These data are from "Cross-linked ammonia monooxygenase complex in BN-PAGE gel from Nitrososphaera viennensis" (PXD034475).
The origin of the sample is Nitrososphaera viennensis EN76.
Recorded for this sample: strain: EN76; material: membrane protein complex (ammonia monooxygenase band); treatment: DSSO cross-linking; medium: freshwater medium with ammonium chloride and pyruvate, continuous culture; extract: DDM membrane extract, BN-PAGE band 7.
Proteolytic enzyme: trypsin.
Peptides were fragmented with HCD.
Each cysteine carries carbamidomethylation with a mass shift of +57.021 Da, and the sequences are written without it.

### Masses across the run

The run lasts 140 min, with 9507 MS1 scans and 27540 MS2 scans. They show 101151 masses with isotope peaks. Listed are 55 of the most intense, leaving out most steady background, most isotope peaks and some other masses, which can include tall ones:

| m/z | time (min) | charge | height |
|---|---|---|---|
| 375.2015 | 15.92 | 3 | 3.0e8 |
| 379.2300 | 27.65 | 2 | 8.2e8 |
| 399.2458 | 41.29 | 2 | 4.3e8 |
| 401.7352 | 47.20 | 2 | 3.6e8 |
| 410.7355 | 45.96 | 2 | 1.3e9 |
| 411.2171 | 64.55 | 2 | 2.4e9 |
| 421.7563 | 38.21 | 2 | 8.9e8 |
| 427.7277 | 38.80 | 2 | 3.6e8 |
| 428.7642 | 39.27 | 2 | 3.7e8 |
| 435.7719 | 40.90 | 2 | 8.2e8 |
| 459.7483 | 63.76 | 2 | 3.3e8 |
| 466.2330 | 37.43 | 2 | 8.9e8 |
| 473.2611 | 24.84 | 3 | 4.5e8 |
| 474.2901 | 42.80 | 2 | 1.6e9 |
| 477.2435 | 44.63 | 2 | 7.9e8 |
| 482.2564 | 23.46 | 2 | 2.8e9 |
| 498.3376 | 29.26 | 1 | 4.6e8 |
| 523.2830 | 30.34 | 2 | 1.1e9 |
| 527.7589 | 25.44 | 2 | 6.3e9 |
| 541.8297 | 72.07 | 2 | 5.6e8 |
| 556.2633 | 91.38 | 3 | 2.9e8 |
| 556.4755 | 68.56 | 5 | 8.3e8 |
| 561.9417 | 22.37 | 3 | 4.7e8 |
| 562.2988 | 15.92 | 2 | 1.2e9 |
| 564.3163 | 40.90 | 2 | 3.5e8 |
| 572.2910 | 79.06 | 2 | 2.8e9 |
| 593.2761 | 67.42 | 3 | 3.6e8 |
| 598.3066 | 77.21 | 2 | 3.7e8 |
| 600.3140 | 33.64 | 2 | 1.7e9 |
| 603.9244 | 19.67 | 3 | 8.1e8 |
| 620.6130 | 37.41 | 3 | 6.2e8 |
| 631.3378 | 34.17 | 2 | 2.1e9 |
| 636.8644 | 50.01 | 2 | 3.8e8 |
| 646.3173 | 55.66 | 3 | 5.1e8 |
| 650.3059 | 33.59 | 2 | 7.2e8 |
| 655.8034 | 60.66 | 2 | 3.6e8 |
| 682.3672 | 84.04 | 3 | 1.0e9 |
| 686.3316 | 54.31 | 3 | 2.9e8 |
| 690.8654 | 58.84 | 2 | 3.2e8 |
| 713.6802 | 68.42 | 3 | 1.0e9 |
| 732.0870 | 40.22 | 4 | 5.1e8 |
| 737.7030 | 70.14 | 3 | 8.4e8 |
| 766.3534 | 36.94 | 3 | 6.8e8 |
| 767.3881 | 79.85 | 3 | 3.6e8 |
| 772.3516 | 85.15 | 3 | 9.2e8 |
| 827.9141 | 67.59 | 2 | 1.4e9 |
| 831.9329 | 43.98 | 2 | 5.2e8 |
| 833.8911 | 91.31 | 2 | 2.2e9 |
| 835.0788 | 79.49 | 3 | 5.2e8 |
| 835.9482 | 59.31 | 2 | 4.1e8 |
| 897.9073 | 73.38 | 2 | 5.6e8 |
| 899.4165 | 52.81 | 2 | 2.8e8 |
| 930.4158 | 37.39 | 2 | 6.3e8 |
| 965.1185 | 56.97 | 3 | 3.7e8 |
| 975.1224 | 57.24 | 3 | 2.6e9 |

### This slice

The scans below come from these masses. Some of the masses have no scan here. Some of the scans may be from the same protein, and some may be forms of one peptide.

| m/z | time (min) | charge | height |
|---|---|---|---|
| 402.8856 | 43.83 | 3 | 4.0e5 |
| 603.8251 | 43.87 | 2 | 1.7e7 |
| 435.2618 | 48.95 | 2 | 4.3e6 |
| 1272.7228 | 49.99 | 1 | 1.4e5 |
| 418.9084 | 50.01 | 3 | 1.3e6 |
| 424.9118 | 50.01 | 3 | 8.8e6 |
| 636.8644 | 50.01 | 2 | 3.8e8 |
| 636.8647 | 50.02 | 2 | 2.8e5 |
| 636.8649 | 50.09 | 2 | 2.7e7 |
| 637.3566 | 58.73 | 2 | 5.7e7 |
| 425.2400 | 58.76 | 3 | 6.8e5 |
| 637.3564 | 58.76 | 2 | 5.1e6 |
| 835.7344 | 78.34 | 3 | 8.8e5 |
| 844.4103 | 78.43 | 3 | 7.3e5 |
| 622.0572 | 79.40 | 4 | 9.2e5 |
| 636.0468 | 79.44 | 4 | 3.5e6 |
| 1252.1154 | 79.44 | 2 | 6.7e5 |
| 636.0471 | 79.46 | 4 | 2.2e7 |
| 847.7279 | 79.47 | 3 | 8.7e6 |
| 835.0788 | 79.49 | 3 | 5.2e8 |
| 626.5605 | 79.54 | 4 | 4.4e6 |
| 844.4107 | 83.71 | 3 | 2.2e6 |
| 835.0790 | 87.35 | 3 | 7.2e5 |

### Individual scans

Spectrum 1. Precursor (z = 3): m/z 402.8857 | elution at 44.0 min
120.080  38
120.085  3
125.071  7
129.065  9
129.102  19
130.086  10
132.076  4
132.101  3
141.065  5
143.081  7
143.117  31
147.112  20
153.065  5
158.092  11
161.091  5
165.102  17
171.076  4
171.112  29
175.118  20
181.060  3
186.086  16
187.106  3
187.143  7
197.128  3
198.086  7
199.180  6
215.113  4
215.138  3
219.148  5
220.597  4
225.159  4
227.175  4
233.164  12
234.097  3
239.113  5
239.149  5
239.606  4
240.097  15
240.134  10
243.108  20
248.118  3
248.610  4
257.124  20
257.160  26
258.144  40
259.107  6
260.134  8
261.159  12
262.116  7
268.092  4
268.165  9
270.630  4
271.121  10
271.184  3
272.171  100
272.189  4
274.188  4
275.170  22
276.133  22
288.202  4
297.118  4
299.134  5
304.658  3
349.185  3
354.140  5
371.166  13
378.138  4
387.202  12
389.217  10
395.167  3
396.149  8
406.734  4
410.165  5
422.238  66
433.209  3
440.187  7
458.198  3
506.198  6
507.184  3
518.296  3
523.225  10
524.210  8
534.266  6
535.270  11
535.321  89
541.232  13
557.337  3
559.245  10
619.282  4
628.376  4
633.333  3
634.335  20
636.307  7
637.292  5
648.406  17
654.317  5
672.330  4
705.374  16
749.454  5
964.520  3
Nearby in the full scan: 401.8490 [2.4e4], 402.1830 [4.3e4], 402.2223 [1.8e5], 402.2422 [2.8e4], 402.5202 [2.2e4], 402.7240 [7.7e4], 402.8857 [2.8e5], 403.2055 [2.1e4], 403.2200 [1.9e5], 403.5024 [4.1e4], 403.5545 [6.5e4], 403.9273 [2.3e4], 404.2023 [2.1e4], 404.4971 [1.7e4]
Candidates, best first: {"GGQQSTILFQK": 0.99}
Source protein: Uncharacterized protein (NVIE_016740, A0A060HS03)
Explained peaks: immonium F (120.080); y1-H2O (129.102); y1-NH3 (130.086); y1 (147.112); a3 (215.113); b3 (243.108); y2-H2O (257.160); y2-NH3 (258.144); y4++ (268.165); y2 (275.170); b4-NH3 (354.140); b4 (371.166); internal LFQ (389.217); y3 (422.238); b5-H2O (440.187); b5 (458.198); y4-NH3 (518.296); y4 (535.321); b6-H2O (541.232); b6 (559.245); y5 (648.406); b7-H2O (654.317); b7 (672.330); y6 (749.454)

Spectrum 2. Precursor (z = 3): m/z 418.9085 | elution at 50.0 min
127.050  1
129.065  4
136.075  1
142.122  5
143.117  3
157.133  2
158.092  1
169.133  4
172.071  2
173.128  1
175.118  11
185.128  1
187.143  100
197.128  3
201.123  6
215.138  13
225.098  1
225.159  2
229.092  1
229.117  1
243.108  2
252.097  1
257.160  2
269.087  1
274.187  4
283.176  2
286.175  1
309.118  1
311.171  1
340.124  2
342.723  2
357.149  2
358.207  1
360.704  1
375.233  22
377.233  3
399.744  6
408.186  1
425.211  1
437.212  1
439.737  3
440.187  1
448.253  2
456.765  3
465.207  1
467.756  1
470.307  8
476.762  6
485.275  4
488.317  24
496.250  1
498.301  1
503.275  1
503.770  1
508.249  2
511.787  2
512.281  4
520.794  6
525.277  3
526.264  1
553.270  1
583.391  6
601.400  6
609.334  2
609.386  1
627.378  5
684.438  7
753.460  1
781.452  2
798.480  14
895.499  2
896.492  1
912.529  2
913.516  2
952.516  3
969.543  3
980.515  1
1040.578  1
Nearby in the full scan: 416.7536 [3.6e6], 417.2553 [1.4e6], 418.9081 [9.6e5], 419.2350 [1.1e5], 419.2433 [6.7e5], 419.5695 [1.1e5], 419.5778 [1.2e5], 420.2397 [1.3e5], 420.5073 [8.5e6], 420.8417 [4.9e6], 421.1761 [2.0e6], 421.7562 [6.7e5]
Candidates, best first: {"TIAGNNT[Dehydrated]LITVR": 0.90}
Source protein: Uncharacterized protein (NVIE_016740, A0A060HS03)
Explained peaks: internal AG (129.065); internal IA-CO (157.133); y1-NH3 (158.092); internal GN (172.071); internal TV-CO (173.128); y1 (175.118); internal IA (185.128); a2 (187.143); b2-H2O (197.128); internal TV (201.123); b2 (215.138); internal NN (229.092); internal AGN (243.108); y2-NH3 (257.160); y2 (274.187); b3 (286.175); internal NT[Dehydrated]L (311.171); y6++ (342.723); internal AGNN (357.149); y3-NH3 (358.207); y3 (375.233); y7++ (399.744); internal NNT[Dehydrated]L (425.211); y8-NH3++ (448.253); y8++ (456.765); y4-H2O (470.307); y9-NH3++ (476.762); y9++ (485.275); y4 (488.317); y10-H2O++ (511.787); y10-NH3++ (512.281); y10++ (520.794); b6-H2O (553.270); y5-H2O (583.391); y5 (601.400); y6 (684.438); y7-NH3 (781.452); y7 (798.480); y8-NH3 (895.499); y8 (912.529); y9-NH3 (952.516); y9 (969.543); y10 (1040.578)

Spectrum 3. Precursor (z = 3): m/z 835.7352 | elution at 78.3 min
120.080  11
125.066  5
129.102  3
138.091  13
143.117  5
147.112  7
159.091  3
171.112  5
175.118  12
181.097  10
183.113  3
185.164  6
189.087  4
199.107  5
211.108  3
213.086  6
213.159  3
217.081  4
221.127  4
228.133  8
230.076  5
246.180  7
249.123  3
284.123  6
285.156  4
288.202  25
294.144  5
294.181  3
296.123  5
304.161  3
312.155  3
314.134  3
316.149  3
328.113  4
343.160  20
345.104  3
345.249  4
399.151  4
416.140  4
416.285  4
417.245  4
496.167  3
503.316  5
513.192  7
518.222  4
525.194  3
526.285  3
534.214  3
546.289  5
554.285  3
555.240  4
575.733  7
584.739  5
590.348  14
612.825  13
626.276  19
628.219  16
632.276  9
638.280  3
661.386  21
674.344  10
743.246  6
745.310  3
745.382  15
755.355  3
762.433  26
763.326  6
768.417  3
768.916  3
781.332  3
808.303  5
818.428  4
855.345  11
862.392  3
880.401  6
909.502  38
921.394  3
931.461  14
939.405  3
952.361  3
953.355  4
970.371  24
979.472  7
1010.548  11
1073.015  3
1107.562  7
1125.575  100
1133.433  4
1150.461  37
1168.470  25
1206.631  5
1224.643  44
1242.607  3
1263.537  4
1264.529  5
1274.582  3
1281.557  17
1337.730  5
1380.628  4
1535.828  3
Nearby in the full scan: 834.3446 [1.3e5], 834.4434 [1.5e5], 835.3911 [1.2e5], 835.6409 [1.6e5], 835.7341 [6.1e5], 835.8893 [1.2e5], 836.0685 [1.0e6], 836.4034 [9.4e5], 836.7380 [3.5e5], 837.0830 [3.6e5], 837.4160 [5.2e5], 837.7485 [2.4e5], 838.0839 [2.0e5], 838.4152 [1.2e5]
Candidates, best first: {"INDPDANN[Deamidated]DPTLVN[Deamidated]TFTASSAVVK": 0.50, "INDPDAN[Deamidated]NDPTLVN[Deamidated]TFTASSAVVK": 0.45}
Source protein: Uncharacterized protein (NVIE_016740, A0A060HS03)
Explained peaks for the leading candidate: immonium F (120.080); y1-H2O (129.102); internal AV-CO (143.117); y1 (147.112); internal AV (171.112); internal PT-H2O (181.097); internal LV-CO (185.164); internal N[Deamidated]T-CO (189.087); internal PT (199.107); b2-NH3 (211.108); internal DP (213.086); internal LV (213.159); internal N[Deamidated]T (217.081); internal TF-CO (221.127); b2 (228.133); internal ND (230.076); y2 (246.180); internal TF (249.123); internal PDA (284.123); internal DPT-H2O (296.123); internal DPT (314.134); internal VN[Deamidated]T (316.149); internal DPD (328.113); b3 (343.160); internal NN[Deamidated]D (345.104); y3 (345.249); internal DPDA (399.151); internal DANN[Deamidated] (416.140); y4 (416.285); y5 (503.316); internal PDANN[Deamidated] (513.192); internal PTLVN[Deamidated] (526.285); y11-H2O++ (554.285); b5 (555.240); y6 (590.348); y12++ (612.825); b6 (626.276); internal PDANN[Deamidated]D (628.219); y7 (661.386); y8 (762.433); y15++ (768.417); y15++ 13C (768.916); b8 (855.345); y9 (909.502); y18-H2O++ (931.461); b9-H2O (952.361); b9 (970.371); y10 (1010.548); y21-H2O++ (1073.015); y11-H2O (1107.562); y11 (1125.575); b11-H2O (1150.461); b11 (1168.470); y12-H2O (1206.631); y12 (1224.643); b12-H2O (1263.537); b12-NH3 (1264.529); b12 (1281.557); y13 (1337.730); b13 (1380.628); y15 (1535.828)

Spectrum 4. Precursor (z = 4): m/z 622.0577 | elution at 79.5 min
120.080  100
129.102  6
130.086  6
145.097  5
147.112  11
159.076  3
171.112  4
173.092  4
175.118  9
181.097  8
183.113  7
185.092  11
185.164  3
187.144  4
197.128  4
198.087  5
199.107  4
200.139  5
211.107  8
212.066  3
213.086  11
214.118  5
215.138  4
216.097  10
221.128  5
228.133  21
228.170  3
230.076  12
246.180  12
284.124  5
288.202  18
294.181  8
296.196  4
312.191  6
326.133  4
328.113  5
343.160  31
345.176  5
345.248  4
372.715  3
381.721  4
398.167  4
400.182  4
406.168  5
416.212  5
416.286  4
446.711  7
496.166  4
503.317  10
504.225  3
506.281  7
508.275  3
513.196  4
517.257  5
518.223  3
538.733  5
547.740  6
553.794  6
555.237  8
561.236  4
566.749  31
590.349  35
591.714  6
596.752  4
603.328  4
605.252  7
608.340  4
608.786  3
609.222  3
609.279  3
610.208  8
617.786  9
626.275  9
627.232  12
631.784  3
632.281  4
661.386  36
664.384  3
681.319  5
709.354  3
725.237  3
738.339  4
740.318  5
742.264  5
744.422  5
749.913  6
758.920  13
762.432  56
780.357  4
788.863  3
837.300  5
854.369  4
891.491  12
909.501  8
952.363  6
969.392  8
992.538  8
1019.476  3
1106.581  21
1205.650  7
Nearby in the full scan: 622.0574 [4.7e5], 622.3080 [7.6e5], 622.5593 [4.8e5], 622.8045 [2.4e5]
Candidates, best first: {"INDPDANNDPTLVNT[Dehydrated]FTASSAVVK": 0.85, "something unlisted": 0.15}
Source protein: Uncharacterized protein (NVIE_016740, A0A060HS03)
Explained peaks: immonium F (120.080); y1-H2O (129.102); y1-NH3 (130.086); internal TA-CO (145.097); y1 (147.112); internal AS (159.076); internal AV (171.112); internal TA (173.092); internal PT-H2O (181.097); internal DP-CO (185.092); internal TL-CO (187.144); internal TL-H2O (197.128); internal NT[Dehydrated] (198.087); internal PT (199.107); a2 (200.139); b2-NH3 (211.107); internal DP (213.086); internal VN (214.118); internal TL (215.138); b2 (228.133); y2-H2O (228.170); internal ND (230.076); y2 (246.180); internal PDA (284.124); internal PTL-H2O (294.181); internal PTL (312.191); b3-NH3 (326.133); internal DPD (328.113); b3 (343.160); internal SSAV (345.176); y3 (345.248); y8-H2O++ (372.715); y8++ (381.721); internal PDAN (398.167); y4 (416.286); y5 (503.317); y11++ (553.794); b5 (555.237); y6 (590.349); y12++ (603.328); internal PTLVNT[Dehydrated] (608.340); b6 (626.275); internal PDANND (627.232); y7 (661.386); b7 (740.318); y8-H2O (744.422); y15-H2O++ (749.913); y15++ (758.920); y8 (762.432); b8 (854.369); y9-H2O (891.491); y9 (909.501); b9-NH3 (952.363); b9 (969.392); y10 (992.538); y11 (1106.581); y12 (1205.650)

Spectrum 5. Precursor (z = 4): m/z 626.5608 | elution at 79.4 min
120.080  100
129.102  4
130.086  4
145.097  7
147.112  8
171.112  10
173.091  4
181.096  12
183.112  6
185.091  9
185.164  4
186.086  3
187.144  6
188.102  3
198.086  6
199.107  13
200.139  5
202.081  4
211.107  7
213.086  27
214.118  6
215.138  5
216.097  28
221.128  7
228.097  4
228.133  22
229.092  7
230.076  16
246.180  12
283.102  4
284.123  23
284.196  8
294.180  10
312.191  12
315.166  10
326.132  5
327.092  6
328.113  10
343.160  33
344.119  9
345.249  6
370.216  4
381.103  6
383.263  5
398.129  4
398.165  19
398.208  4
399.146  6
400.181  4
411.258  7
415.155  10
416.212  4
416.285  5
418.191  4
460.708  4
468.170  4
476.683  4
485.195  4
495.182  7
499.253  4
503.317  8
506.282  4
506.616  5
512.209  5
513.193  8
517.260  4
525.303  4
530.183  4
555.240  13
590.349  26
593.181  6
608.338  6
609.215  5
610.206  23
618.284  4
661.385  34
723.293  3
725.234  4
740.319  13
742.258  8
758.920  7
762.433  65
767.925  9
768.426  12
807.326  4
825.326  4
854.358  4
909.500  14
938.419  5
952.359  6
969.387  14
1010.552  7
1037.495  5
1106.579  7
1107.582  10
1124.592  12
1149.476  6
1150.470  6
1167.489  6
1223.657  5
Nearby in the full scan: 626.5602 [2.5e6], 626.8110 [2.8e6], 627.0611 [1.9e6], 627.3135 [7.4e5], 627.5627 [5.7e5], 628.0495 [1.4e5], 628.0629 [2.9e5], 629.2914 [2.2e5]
Compared with scan 4, the neutral mass is about 18.01 Da heavier. Shared peaks include that scan's y2, y3, y4, y5, y6, y7, y8 and y9. Moved by the same mass, divided by the ion's charge: scan 4's y10 to 1010.552, y11 to 1124.592, y12 to 1223.657, y15++ to 767.925.
Candidates, best first: {"INDPDANNDPTLVNTFTASSAVVK": 0.99}
Source protein: Uncharacterized protein (NVIE_016740, A0A060HS03)
Explained peaks: immonium F (120.080); y1-H2O (129.102); y1-NH3 (130.086); internal TA-CO (145.097); y1 (147.112); internal AV (171.112); internal TA (173.091); internal PT-H2O (181.096); internal DP-CO (185.091); internal AN (186.086); internal TL-CO (187.144); internal NT-CO (188.102); internal NT-H2O (198.086); internal PT (199.107); a2 (200.139); internal ND-CO (202.081); b2-NH3 (211.107); internal DP (213.086); internal VN (214.118); internal TL (215.138); internal NT (216.097); b2 (228.133); internal NN (229.092); internal ND (230.076); y2 (246.180); internal PDA (284.123); internal PTL-H2O (294.180); internal PTL (312.191); a3 (315.166); b3-NH3 (326.132); internal DPD (328.113); b3 (343.160); internal NND (344.119); y3 (345.249); internal PDAN (398.165); internal PTLV (411.258); internal DANN (415.155); y4 (416.285); y5 (503.317); internal PDANN (512.209); internal PTLVN (525.303); b5 (555.240); y6 (590.349); y7 (661.385); b7-NH3 (723.293); b7 (740.319); y15-H2O++ (758.920); y8 (762.433); y15++ (767.925); y15++ 13C (768.426); b8 (854.358); y9 (909.500); b9-NH3 (952.359); b9 (969.387); y10 (1010.552); y11-H2O (1106.579); y11-H2O 13C (1107.582); y11 (1124.592); b11-H2O (1149.476); b11-NH3 (1150.470); b11 (1167.489); y12 (1223.657)

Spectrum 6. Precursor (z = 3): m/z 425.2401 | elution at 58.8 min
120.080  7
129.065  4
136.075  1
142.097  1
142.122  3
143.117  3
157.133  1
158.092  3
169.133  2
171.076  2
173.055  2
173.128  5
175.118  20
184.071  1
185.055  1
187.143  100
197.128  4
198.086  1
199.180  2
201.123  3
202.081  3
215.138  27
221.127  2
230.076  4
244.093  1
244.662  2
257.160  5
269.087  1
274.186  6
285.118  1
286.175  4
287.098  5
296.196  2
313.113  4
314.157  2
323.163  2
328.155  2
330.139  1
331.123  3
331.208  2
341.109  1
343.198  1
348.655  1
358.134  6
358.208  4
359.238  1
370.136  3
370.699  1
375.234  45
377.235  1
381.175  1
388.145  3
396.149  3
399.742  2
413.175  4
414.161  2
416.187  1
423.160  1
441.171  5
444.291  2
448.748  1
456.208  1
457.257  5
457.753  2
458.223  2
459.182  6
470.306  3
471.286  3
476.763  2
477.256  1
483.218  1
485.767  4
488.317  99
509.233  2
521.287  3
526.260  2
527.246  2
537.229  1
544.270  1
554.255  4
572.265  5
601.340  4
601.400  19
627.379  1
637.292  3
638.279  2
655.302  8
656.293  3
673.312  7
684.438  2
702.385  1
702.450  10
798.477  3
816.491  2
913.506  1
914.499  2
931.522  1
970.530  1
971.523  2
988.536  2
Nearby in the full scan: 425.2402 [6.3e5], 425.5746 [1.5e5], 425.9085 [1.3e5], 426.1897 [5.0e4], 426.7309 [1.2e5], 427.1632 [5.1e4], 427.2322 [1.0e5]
Compared with scan 2, this peptide measures about 18.99 Da heavier. Shared peaks include scan 2's b2, b3, y1, y2, y3, y4 and y5. Shifted by that mass: that scan's y8 to 931.522, y9 to 988.536.
Candidates, best first: {"TIAGN[Deamidated]NTLITVR": 0.98}
Source protein: Uncharacterized protein (NVIE_016740, A0A060HS03)
Explained peaks: internal AG (129.065); y1-NH3 (158.092); internal GN[Deamidated] (173.055); internal TV-CO (173.128); y1 (175.118); a2 (187.143); b2-H2O (197.128); internal TV (201.123); internal N[Deamidated]N-CO (202.081); b2 (215.138); internal N[Deamidated]N (230.076); internal AGN[Deamidated] (244.093); y4++ (244.662); y2-NH3 (257.160); y2 (274.186); b3 (286.175); internal GN[Deamidated]N (287.098); internal N[Deamidated]NT-H2O (313.113); internal N[Deamidated]NT (331.123); b4 (343.198); internal AGN[Deamidated]N (358.134); y3-NH3 (358.208); y3 (375.234); internal GN[Deamidated]NT (388.145); y7-H2O++ (399.742); y8-H2O++ (457.257); y8-NH3++ (457.753); b5 (458.223); y4-H2O (470.306); y4-NH3 (471.286); y9-H2O++ (485.767); y4 (488.317); y10-H2O++ (521.287); a6 (544.270); b6-H2O (554.255); b6 (572.265); y5 (601.400); b7-H2O (655.302); b7 (673.312); y6-H2O (684.438); y6 (702.450); y7-H2O (798.477); y7 (816.491); y8-H2O (913.506); y8-NH3 (914.499); y8 (931.522); y9-H2O (970.530); y9 (988.536)

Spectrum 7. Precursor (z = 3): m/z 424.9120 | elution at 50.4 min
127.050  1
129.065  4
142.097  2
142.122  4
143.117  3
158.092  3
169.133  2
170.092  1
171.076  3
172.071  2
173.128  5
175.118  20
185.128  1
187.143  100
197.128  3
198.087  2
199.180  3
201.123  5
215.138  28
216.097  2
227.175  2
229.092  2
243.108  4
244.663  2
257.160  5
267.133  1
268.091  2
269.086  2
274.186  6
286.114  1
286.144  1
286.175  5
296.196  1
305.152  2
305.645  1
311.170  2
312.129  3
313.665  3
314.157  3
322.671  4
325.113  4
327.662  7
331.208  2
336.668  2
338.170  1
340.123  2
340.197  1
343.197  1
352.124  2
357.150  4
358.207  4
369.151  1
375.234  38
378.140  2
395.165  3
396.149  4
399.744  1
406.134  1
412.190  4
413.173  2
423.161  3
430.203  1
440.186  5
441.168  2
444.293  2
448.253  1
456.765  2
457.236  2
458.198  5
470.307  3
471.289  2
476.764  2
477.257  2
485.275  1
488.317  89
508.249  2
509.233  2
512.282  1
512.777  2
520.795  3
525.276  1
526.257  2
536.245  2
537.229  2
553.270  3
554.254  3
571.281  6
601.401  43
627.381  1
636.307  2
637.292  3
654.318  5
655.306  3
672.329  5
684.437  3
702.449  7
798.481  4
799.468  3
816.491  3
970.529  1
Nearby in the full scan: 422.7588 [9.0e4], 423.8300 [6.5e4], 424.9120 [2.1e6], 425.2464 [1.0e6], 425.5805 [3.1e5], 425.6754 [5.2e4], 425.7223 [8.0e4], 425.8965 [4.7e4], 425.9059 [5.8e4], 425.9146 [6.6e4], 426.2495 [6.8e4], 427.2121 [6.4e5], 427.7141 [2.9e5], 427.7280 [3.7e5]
Against scan 6, the neutral mass is about 0.98 Da lighter. Recurring here: scan 6's y1, y2, y3, y4, y4++, y5, y6 and y7. Moved by the same mass: scan 6's b5 to 457.236, b6 to 571.281, b7 to 672.329.
Candidates, best first: {"TIAGNNTLITVR": 0.99}
Source protein: Uncharacterized protein (NVIE_016740, A0A060HS03)
Explained peaks: internal AG (129.065); y1-NH3 (158.092); internal GN (172.071); internal TV-CO (173.128); y1 (175.118); internal IA (185.128); a2 (187.143); b2-H2O (197.128); internal NT-H2O (198.087); internal LI-CO (199.180); internal TV (201.123); b2 (215.138); internal NT (216.097); internal LI (227.175); internal NN (229.092); internal AGN (243.108); y4++ (244.663); y2-NH3 (257.160); y2 (274.186); internal GNN (286.114); b3 (286.175); b4 (343.197); internal AGNN (357.150); y3-NH3 (358.207); y3 (375.234); y7-H2O++ (399.744); y8-H2O++ (456.765); b5 (457.236); y4-H2O (470.307); y4-NH3 (471.289); y9-H2O++ (485.275); y4 (488.317); y10-H2O++ (520.795); b6-H2O (553.270); b6-NH3 (554.254); b6 (571.281); y5 (601.401); b7-H2O (654.318); b7-NH3 (655.306); b7 (672.329); y6-H2O (684.437); y6 (702.449); y7-H2O (798.481); y7-NH3 (799.468); y7 (816.491); y9-NH3 (970.529)

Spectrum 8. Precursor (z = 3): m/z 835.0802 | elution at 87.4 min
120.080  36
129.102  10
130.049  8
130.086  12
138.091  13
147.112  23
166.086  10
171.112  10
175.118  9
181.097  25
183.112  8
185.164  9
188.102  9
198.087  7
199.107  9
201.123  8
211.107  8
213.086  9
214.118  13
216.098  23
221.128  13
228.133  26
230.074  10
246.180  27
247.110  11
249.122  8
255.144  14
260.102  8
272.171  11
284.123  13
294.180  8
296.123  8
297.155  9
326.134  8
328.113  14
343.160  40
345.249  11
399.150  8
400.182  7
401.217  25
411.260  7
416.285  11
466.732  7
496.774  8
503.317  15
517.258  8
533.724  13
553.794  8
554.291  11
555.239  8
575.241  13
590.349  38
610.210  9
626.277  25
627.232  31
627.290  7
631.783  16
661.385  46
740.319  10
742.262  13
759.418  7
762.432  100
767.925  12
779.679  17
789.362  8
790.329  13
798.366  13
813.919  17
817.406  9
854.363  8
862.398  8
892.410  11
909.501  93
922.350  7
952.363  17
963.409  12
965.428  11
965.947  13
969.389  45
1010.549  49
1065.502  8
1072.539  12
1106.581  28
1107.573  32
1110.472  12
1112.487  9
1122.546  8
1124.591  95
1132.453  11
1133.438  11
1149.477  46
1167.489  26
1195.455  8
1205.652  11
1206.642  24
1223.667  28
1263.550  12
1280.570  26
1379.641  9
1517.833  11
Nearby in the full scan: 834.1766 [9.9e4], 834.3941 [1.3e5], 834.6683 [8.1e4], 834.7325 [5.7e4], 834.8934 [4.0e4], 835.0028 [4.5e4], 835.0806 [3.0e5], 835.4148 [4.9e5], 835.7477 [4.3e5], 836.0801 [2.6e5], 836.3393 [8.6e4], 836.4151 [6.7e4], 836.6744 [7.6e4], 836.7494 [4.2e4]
Same neutral mass as scan 5, in a different charge state, but 8 min later. Shared peaks include that scan's y6, y7, y8, y9, y10, y11, y12 and y15++.
Candidates, best first: {"INDPDANNDPTLVNTFTASSAVVK": 0.99}
Source protein: Uncharacterized protein (NVIE_016740, A0A060HS03)
Explained peaks: immonium F (120.080); y1-H2O (129.102); y1-NH3 (130.086); y1 (147.112); internal AV (171.112); internal PT-H2O (181.097); internal NT-CO (188.102); internal NT-H2O (198.087); internal PT (199.107); b2-NH3 (211.107); internal DP (213.086); internal VN (214.118); internal NT (216.098); internal TF-CO (221.128); b2 (228.133); internal ND (230.074); y2 (246.180); internal TF (249.122); internal PDA (284.123); b3-NH3 (326.134); internal DPD (328.113); b3 (343.160); y3 (345.249); internal DPDA (399.150); internal PTLV (411.260); y4 (416.285); y10-H2O++ (496.774); y5 (503.317); y11-H2O++ (553.794); y11-NH3++ (554.291); b5 (555.239); y6 (590.349); b6 (626.277); internal PDANND (627.232); y7 (661.385); b7 (740.319); y15-NH3++ (759.418); y8 (762.432); y15++ (767.925); b8 (854.363); y9 (909.501); b9-NH3 (952.363); b9 (969.389); y10 (1010.549); y11-H2O (1106.581); y11-NH3 (1107.573); y11 (1124.591); b11-H2O (1149.477); b11 (1167.489); y12-H2O (1205.652); y12-NH3 (1206.642); y12 (1223.667); b12-NH3 (1263.550); b12 (1280.570); b13 (1379.641)

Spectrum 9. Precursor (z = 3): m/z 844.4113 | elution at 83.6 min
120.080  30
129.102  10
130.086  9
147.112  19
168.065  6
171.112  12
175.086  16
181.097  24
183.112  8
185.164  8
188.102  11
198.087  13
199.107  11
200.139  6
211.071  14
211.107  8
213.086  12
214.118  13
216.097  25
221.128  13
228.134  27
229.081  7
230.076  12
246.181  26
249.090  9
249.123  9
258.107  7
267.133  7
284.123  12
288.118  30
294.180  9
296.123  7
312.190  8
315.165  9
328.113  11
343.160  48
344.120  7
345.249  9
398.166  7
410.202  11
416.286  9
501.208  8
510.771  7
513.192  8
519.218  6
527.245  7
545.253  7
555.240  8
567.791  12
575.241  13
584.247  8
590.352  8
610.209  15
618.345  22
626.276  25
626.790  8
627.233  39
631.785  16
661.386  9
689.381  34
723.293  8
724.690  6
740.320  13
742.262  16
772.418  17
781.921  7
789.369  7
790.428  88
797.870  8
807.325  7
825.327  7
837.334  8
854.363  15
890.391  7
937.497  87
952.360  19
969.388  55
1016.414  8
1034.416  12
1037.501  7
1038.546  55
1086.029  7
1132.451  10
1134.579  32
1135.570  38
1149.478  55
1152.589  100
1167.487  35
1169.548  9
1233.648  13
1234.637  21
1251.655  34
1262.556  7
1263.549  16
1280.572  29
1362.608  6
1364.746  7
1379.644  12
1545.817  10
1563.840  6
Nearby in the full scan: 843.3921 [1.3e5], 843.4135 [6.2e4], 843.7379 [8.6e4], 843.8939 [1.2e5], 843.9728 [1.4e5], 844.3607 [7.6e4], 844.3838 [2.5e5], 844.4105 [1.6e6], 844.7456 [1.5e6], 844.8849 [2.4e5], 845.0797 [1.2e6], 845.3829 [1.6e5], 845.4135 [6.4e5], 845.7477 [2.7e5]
Candidates, best first: {"INDPDANNDPTLVNTFTASS[Formyl]AVVK": 0.45, "INDPDANNDPTLVNTFTAS[Formyl]SAVVK": 0.45, "something unlisted": 0.10}
Source protein: Uncharacterized protein (NVIE_016740, A0A060HS03)
Explained peaks for the leading candidate: immonium F (120.080); y1-H2O (129.102); y1-NH3 (130.086); y1 (147.112); internal AV (171.112); internal PT-H2O (181.097); internal NT-CO (188.102); internal NT-H2O (198.087); internal PT (199.107); a2 (200.139); b2-NH3 (211.107); internal DP (213.086); internal VN (214.118); internal NT (216.097); internal TF-CO (221.128); b2 (228.134); internal ND (230.076); y2 (246.181); internal TF (249.123); internal PDA (284.123); internal PTL-H2O (294.180); internal PTL (312.190); a3 (315.165); internal DPD (328.113); b3 (343.160); internal NND (344.120); y3 (345.249); internal PDAN (398.166); y4 (416.286); y10-H2O++ (510.771); a5 (527.245); b5 (555.240); y11-H2O++ (567.791); y6 (618.345); b6 (626.276); internal PDANND (627.233); y7 (689.381); b7-NH3 (723.293); b7 (740.320); y8-H2O (772.418); y15++ (781.921); y8 (790.428); b8-NH3 (837.334); b8 (854.363); y9 (937.497); b9-NH3 (952.360); b9 (969.388); y20-H2O++ (1037.501); y10 (1038.546); y21-H2O++ (1086.029); y11-H2O (1134.579); y11-NH3 (1135.570); b11-H2O (1149.478); y11 (1152.589); b11 (1167.487); y12-H2O (1233.648); y12-NH3 (1234.637); y12 (1251.655); b12-H2O (1262.556); b12-NH3 (1263.549); b12 (1280.572); b13-NH3 (1362.608); y13 (1364.746); b13 (1379.644); y15-NH3 (1545.817)

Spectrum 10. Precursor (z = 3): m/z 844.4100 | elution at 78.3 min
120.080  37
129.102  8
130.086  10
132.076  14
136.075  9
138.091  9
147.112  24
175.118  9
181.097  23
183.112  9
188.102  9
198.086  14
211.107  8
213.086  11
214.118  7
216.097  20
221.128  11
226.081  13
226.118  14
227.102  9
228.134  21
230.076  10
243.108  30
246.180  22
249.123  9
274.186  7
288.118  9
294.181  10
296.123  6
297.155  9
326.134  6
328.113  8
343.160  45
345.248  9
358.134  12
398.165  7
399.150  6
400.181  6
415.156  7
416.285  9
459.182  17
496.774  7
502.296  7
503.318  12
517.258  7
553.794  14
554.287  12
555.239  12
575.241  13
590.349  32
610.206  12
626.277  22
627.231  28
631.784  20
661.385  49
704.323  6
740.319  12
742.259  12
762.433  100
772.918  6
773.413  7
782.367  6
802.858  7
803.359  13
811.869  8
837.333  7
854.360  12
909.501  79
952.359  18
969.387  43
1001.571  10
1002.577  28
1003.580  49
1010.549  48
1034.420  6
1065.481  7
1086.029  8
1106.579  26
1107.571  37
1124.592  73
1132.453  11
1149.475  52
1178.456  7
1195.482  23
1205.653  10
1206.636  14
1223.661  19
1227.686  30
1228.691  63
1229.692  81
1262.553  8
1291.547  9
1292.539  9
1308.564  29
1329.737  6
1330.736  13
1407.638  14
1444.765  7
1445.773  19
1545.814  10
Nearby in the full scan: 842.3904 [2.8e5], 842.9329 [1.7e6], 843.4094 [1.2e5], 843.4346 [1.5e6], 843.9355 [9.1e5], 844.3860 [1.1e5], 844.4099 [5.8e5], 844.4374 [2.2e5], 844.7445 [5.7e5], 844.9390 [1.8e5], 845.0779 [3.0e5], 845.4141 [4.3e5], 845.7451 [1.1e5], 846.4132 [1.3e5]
Compared with scan 8, the neutral mass is about 27.99 Da heavier. The peaks in common include that scan's y5, y6, y7, y8, y9, y10, y11 and y12. Shifted by that mass: scan 8's b11 to 1195.482, b12 to 1308.564, b13 to 1407.638.
Candidates, best first: {"INDPDANNDPT[Formyl]LVNTFTASSAVVK": 0.85, "something unlisted": 0.15}
Source protein: Uncharacterized protein (NVIE_016740, A0A060HS03)
Explained peaks: immonium F (120.080); y1-H2O (129.102); y1-NH3 (130.086); y1 (147.112); internal NT-CO (188.102); internal NT-H2O (198.086); b2-NH3 (211.107); internal DP (213.086); internal VN (214.118); internal NT (216.097); internal TF-CO (221.128); internal PT[Formyl] (227.102); b2 (228.134); internal ND (230.076); y2 (246.180); internal TF (249.123); b3-NH3 (326.134); internal DPD (328.113); b3 (343.160); y3 (345.248); internal PDAN (398.165); internal DPDA (399.150); internal DANN (415.156); y4 (416.285); y10-H2O++ (496.774); y5 (503.318); y11-H2O++ (553.794); y11-NH3++ (554.287); b5 (555.239); y6 (590.349); b6 (626.277); internal PDANND (627.231); y7 (661.385); b7 (740.319); y8 (762.433); y15-H2O++ (772.918); y15-NH3++ (773.413); b8-NH3 (837.333); b8 (854.360); y9 (909.501); b9-NH3 (952.359); b9 (969.387); y10 (1010.549); y21-H2O++ (1086.029); y11-H2O (1106.579); y11-NH3 (1107.571); y11 (1124.592); b11-NH3 (1178.456); b11 (1195.482); y12-H2O (1205.653); y12-NH3 (1206.636); y12 (1223.661); b12-NH3 (1291.547); b12-NH3 13C (1292.539); b12 (1308.564); b13 (1407.638); y15-NH3 (1545.814)

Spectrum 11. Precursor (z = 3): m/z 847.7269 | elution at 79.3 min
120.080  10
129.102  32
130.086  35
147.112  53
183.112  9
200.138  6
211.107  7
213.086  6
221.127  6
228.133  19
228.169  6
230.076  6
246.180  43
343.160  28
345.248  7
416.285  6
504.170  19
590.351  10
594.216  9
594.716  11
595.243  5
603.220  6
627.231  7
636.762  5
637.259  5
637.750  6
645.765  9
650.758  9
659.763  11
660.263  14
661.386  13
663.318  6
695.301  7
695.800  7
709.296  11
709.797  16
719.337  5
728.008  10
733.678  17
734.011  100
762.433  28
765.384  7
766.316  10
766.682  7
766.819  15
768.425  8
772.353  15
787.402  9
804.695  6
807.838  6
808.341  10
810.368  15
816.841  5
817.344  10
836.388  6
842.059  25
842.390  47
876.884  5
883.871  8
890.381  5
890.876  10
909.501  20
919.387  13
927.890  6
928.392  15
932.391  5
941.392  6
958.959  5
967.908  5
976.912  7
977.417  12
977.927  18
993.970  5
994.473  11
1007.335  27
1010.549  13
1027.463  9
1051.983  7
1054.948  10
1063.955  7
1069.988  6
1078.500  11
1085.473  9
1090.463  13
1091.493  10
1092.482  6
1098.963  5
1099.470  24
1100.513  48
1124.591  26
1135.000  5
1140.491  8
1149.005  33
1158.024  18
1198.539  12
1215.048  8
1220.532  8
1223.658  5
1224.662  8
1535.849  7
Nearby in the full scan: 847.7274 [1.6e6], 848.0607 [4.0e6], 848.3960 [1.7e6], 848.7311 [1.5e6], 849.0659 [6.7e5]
Compared with scan 8, the neutral mass is about 37.94 Da heavier. Shared peaks include that scan's y4, y6, y7, y8, y9, y10, y11 and y12. Moved by the same mass: scan 8's b9 to 1007.335.
Candidates, best first: {"INDPDANNDPTLVNTFTASSAVVK, carrying a calcium ion in place of two protons (+37.947 Da) at an undetermined site": 0.90}
Source protein: Uncharacterized protein (NVIE_016740, A0A060HS03)
Explained peaks: immonium F (120.080); y1-H2O (129.102); y1-NH3 (130.086); y1 (147.112); a2 (200.138); b2-NH3 (211.107); b2 (228.133); y2-H2O (228.169); y2 (246.180); b3 (343.160); y3 (345.248); y4 (416.285); y6 (590.351); y7 (661.386); y21+++ (733.678); y8 (762.433); p-NH3+++ (842.059); p-NH3+++ 13C (842.390); y9 (909.501); y19++ (993.970); y19++ 13C (994.473); b9 (1007.335); y10 (1010.549); y21-NH3++ (1091.493); y11 (1124.591); y22-NH3++ (1149.005); y12 (1223.658)

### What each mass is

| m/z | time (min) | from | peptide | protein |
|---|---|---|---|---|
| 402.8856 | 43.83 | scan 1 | GGQQSTILFQK | Uncharacterized protein (A0A060HS03) |
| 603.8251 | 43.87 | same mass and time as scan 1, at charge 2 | GGQQSTILFQK | Uncharacterized protein (A0A060HS03) |
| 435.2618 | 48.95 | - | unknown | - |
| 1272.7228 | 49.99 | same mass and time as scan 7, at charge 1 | TIAGNNTLITVR | Uncharacterized protein (A0A060HS03) |
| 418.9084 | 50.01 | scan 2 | TIAGNNT[Dehydrated]LITVR | Uncharacterized protein (A0A060HS03) |
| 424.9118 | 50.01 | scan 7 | TIAGNNTLITVR | Uncharacterized protein (A0A060HS03) |
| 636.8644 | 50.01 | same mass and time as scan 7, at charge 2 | TIAGNNTLITVR | Uncharacterized protein (A0A060HS03) |
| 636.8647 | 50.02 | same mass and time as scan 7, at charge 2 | TIAGNNTLITVR | Uncharacterized protein (A0A060HS03) |
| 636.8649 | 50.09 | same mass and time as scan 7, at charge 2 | TIAGNNTLITVR | Uncharacterized protein (A0A060HS03) |
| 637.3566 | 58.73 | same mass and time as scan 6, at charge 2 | TIAGN[Deamidated]NTLITVR | Uncharacterized protein (A0A060HS03) |
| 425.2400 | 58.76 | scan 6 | TIAGN[Deamidated]NTLITVR | Uncharacterized protein (A0A060HS03) |
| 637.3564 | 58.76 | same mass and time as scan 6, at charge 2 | TIAGN[Deamidated]NTLITVR | Uncharacterized protein (A0A060HS03) |
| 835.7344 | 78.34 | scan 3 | INDPDANN[Deamidated]DPTLVN[Deamidated]TFTASSAVVK (site uncertain) | Uncharacterized protein (A0A060HS03) |
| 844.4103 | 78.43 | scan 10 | INDPDANNDPT[Formyl]LVNTFTASSAVVK | Uncharacterized protein (A0A060HS03) |
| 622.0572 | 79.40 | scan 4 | INDPDANNDPTLVNT[Dehydrated]FTASSAVVK | Uncharacterized protein (A0A060HS03) |
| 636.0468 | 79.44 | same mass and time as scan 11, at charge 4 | INDPDANNDPTLVNTFTASSAVVK with a calcium ion in place of two protons (+37.947 Da); the site is not settled | Uncharacterized protein (A0A060HS03) |
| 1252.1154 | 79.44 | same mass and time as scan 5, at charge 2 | INDPDANNDPTLVNTFTASSAVVK | Uncharacterized protein (A0A060HS03) |
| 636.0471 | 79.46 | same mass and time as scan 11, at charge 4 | INDPDANNDPTLVNTFTASSAVVK plus a calcium ion in place of two protons (+37.947 Da), site not determined | Uncharacterized protein (A0A060HS03) |
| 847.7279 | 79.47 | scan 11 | INDPDANNDPTLVNTFTASSAVVK plus a calcium ion in place of two protons (+37.947 Da), site not determined | Uncharacterized protein (A0A060HS03) |
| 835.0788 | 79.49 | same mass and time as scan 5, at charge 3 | INDPDANNDPTLVNTFTASSAVVK | Uncharacterized protein (A0A060HS03) |
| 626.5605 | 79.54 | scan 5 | INDPDANNDPTLVNTFTASSAVVK | Uncharacterized protein (A0A060HS03) |
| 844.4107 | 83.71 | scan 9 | INDPDANNDPTLVNTFTASS[Formyl]AVVK (site uncertain) | Uncharacterized protein (A0A060HS03) |
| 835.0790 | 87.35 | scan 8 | INDPDANNDPTLVNTFTASSAVVK | Uncharacterized protein (A0A060HS03) |

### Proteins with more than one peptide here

- Scans 1, 2, 3, 4, 5, 6, 7, 8, 9, 10 and 11: 3 peptides of Uncharacterized protein (NVIE_016740, A0A060HS03). These scans cover residues 180-190 and 200-235 of its 1202 residues.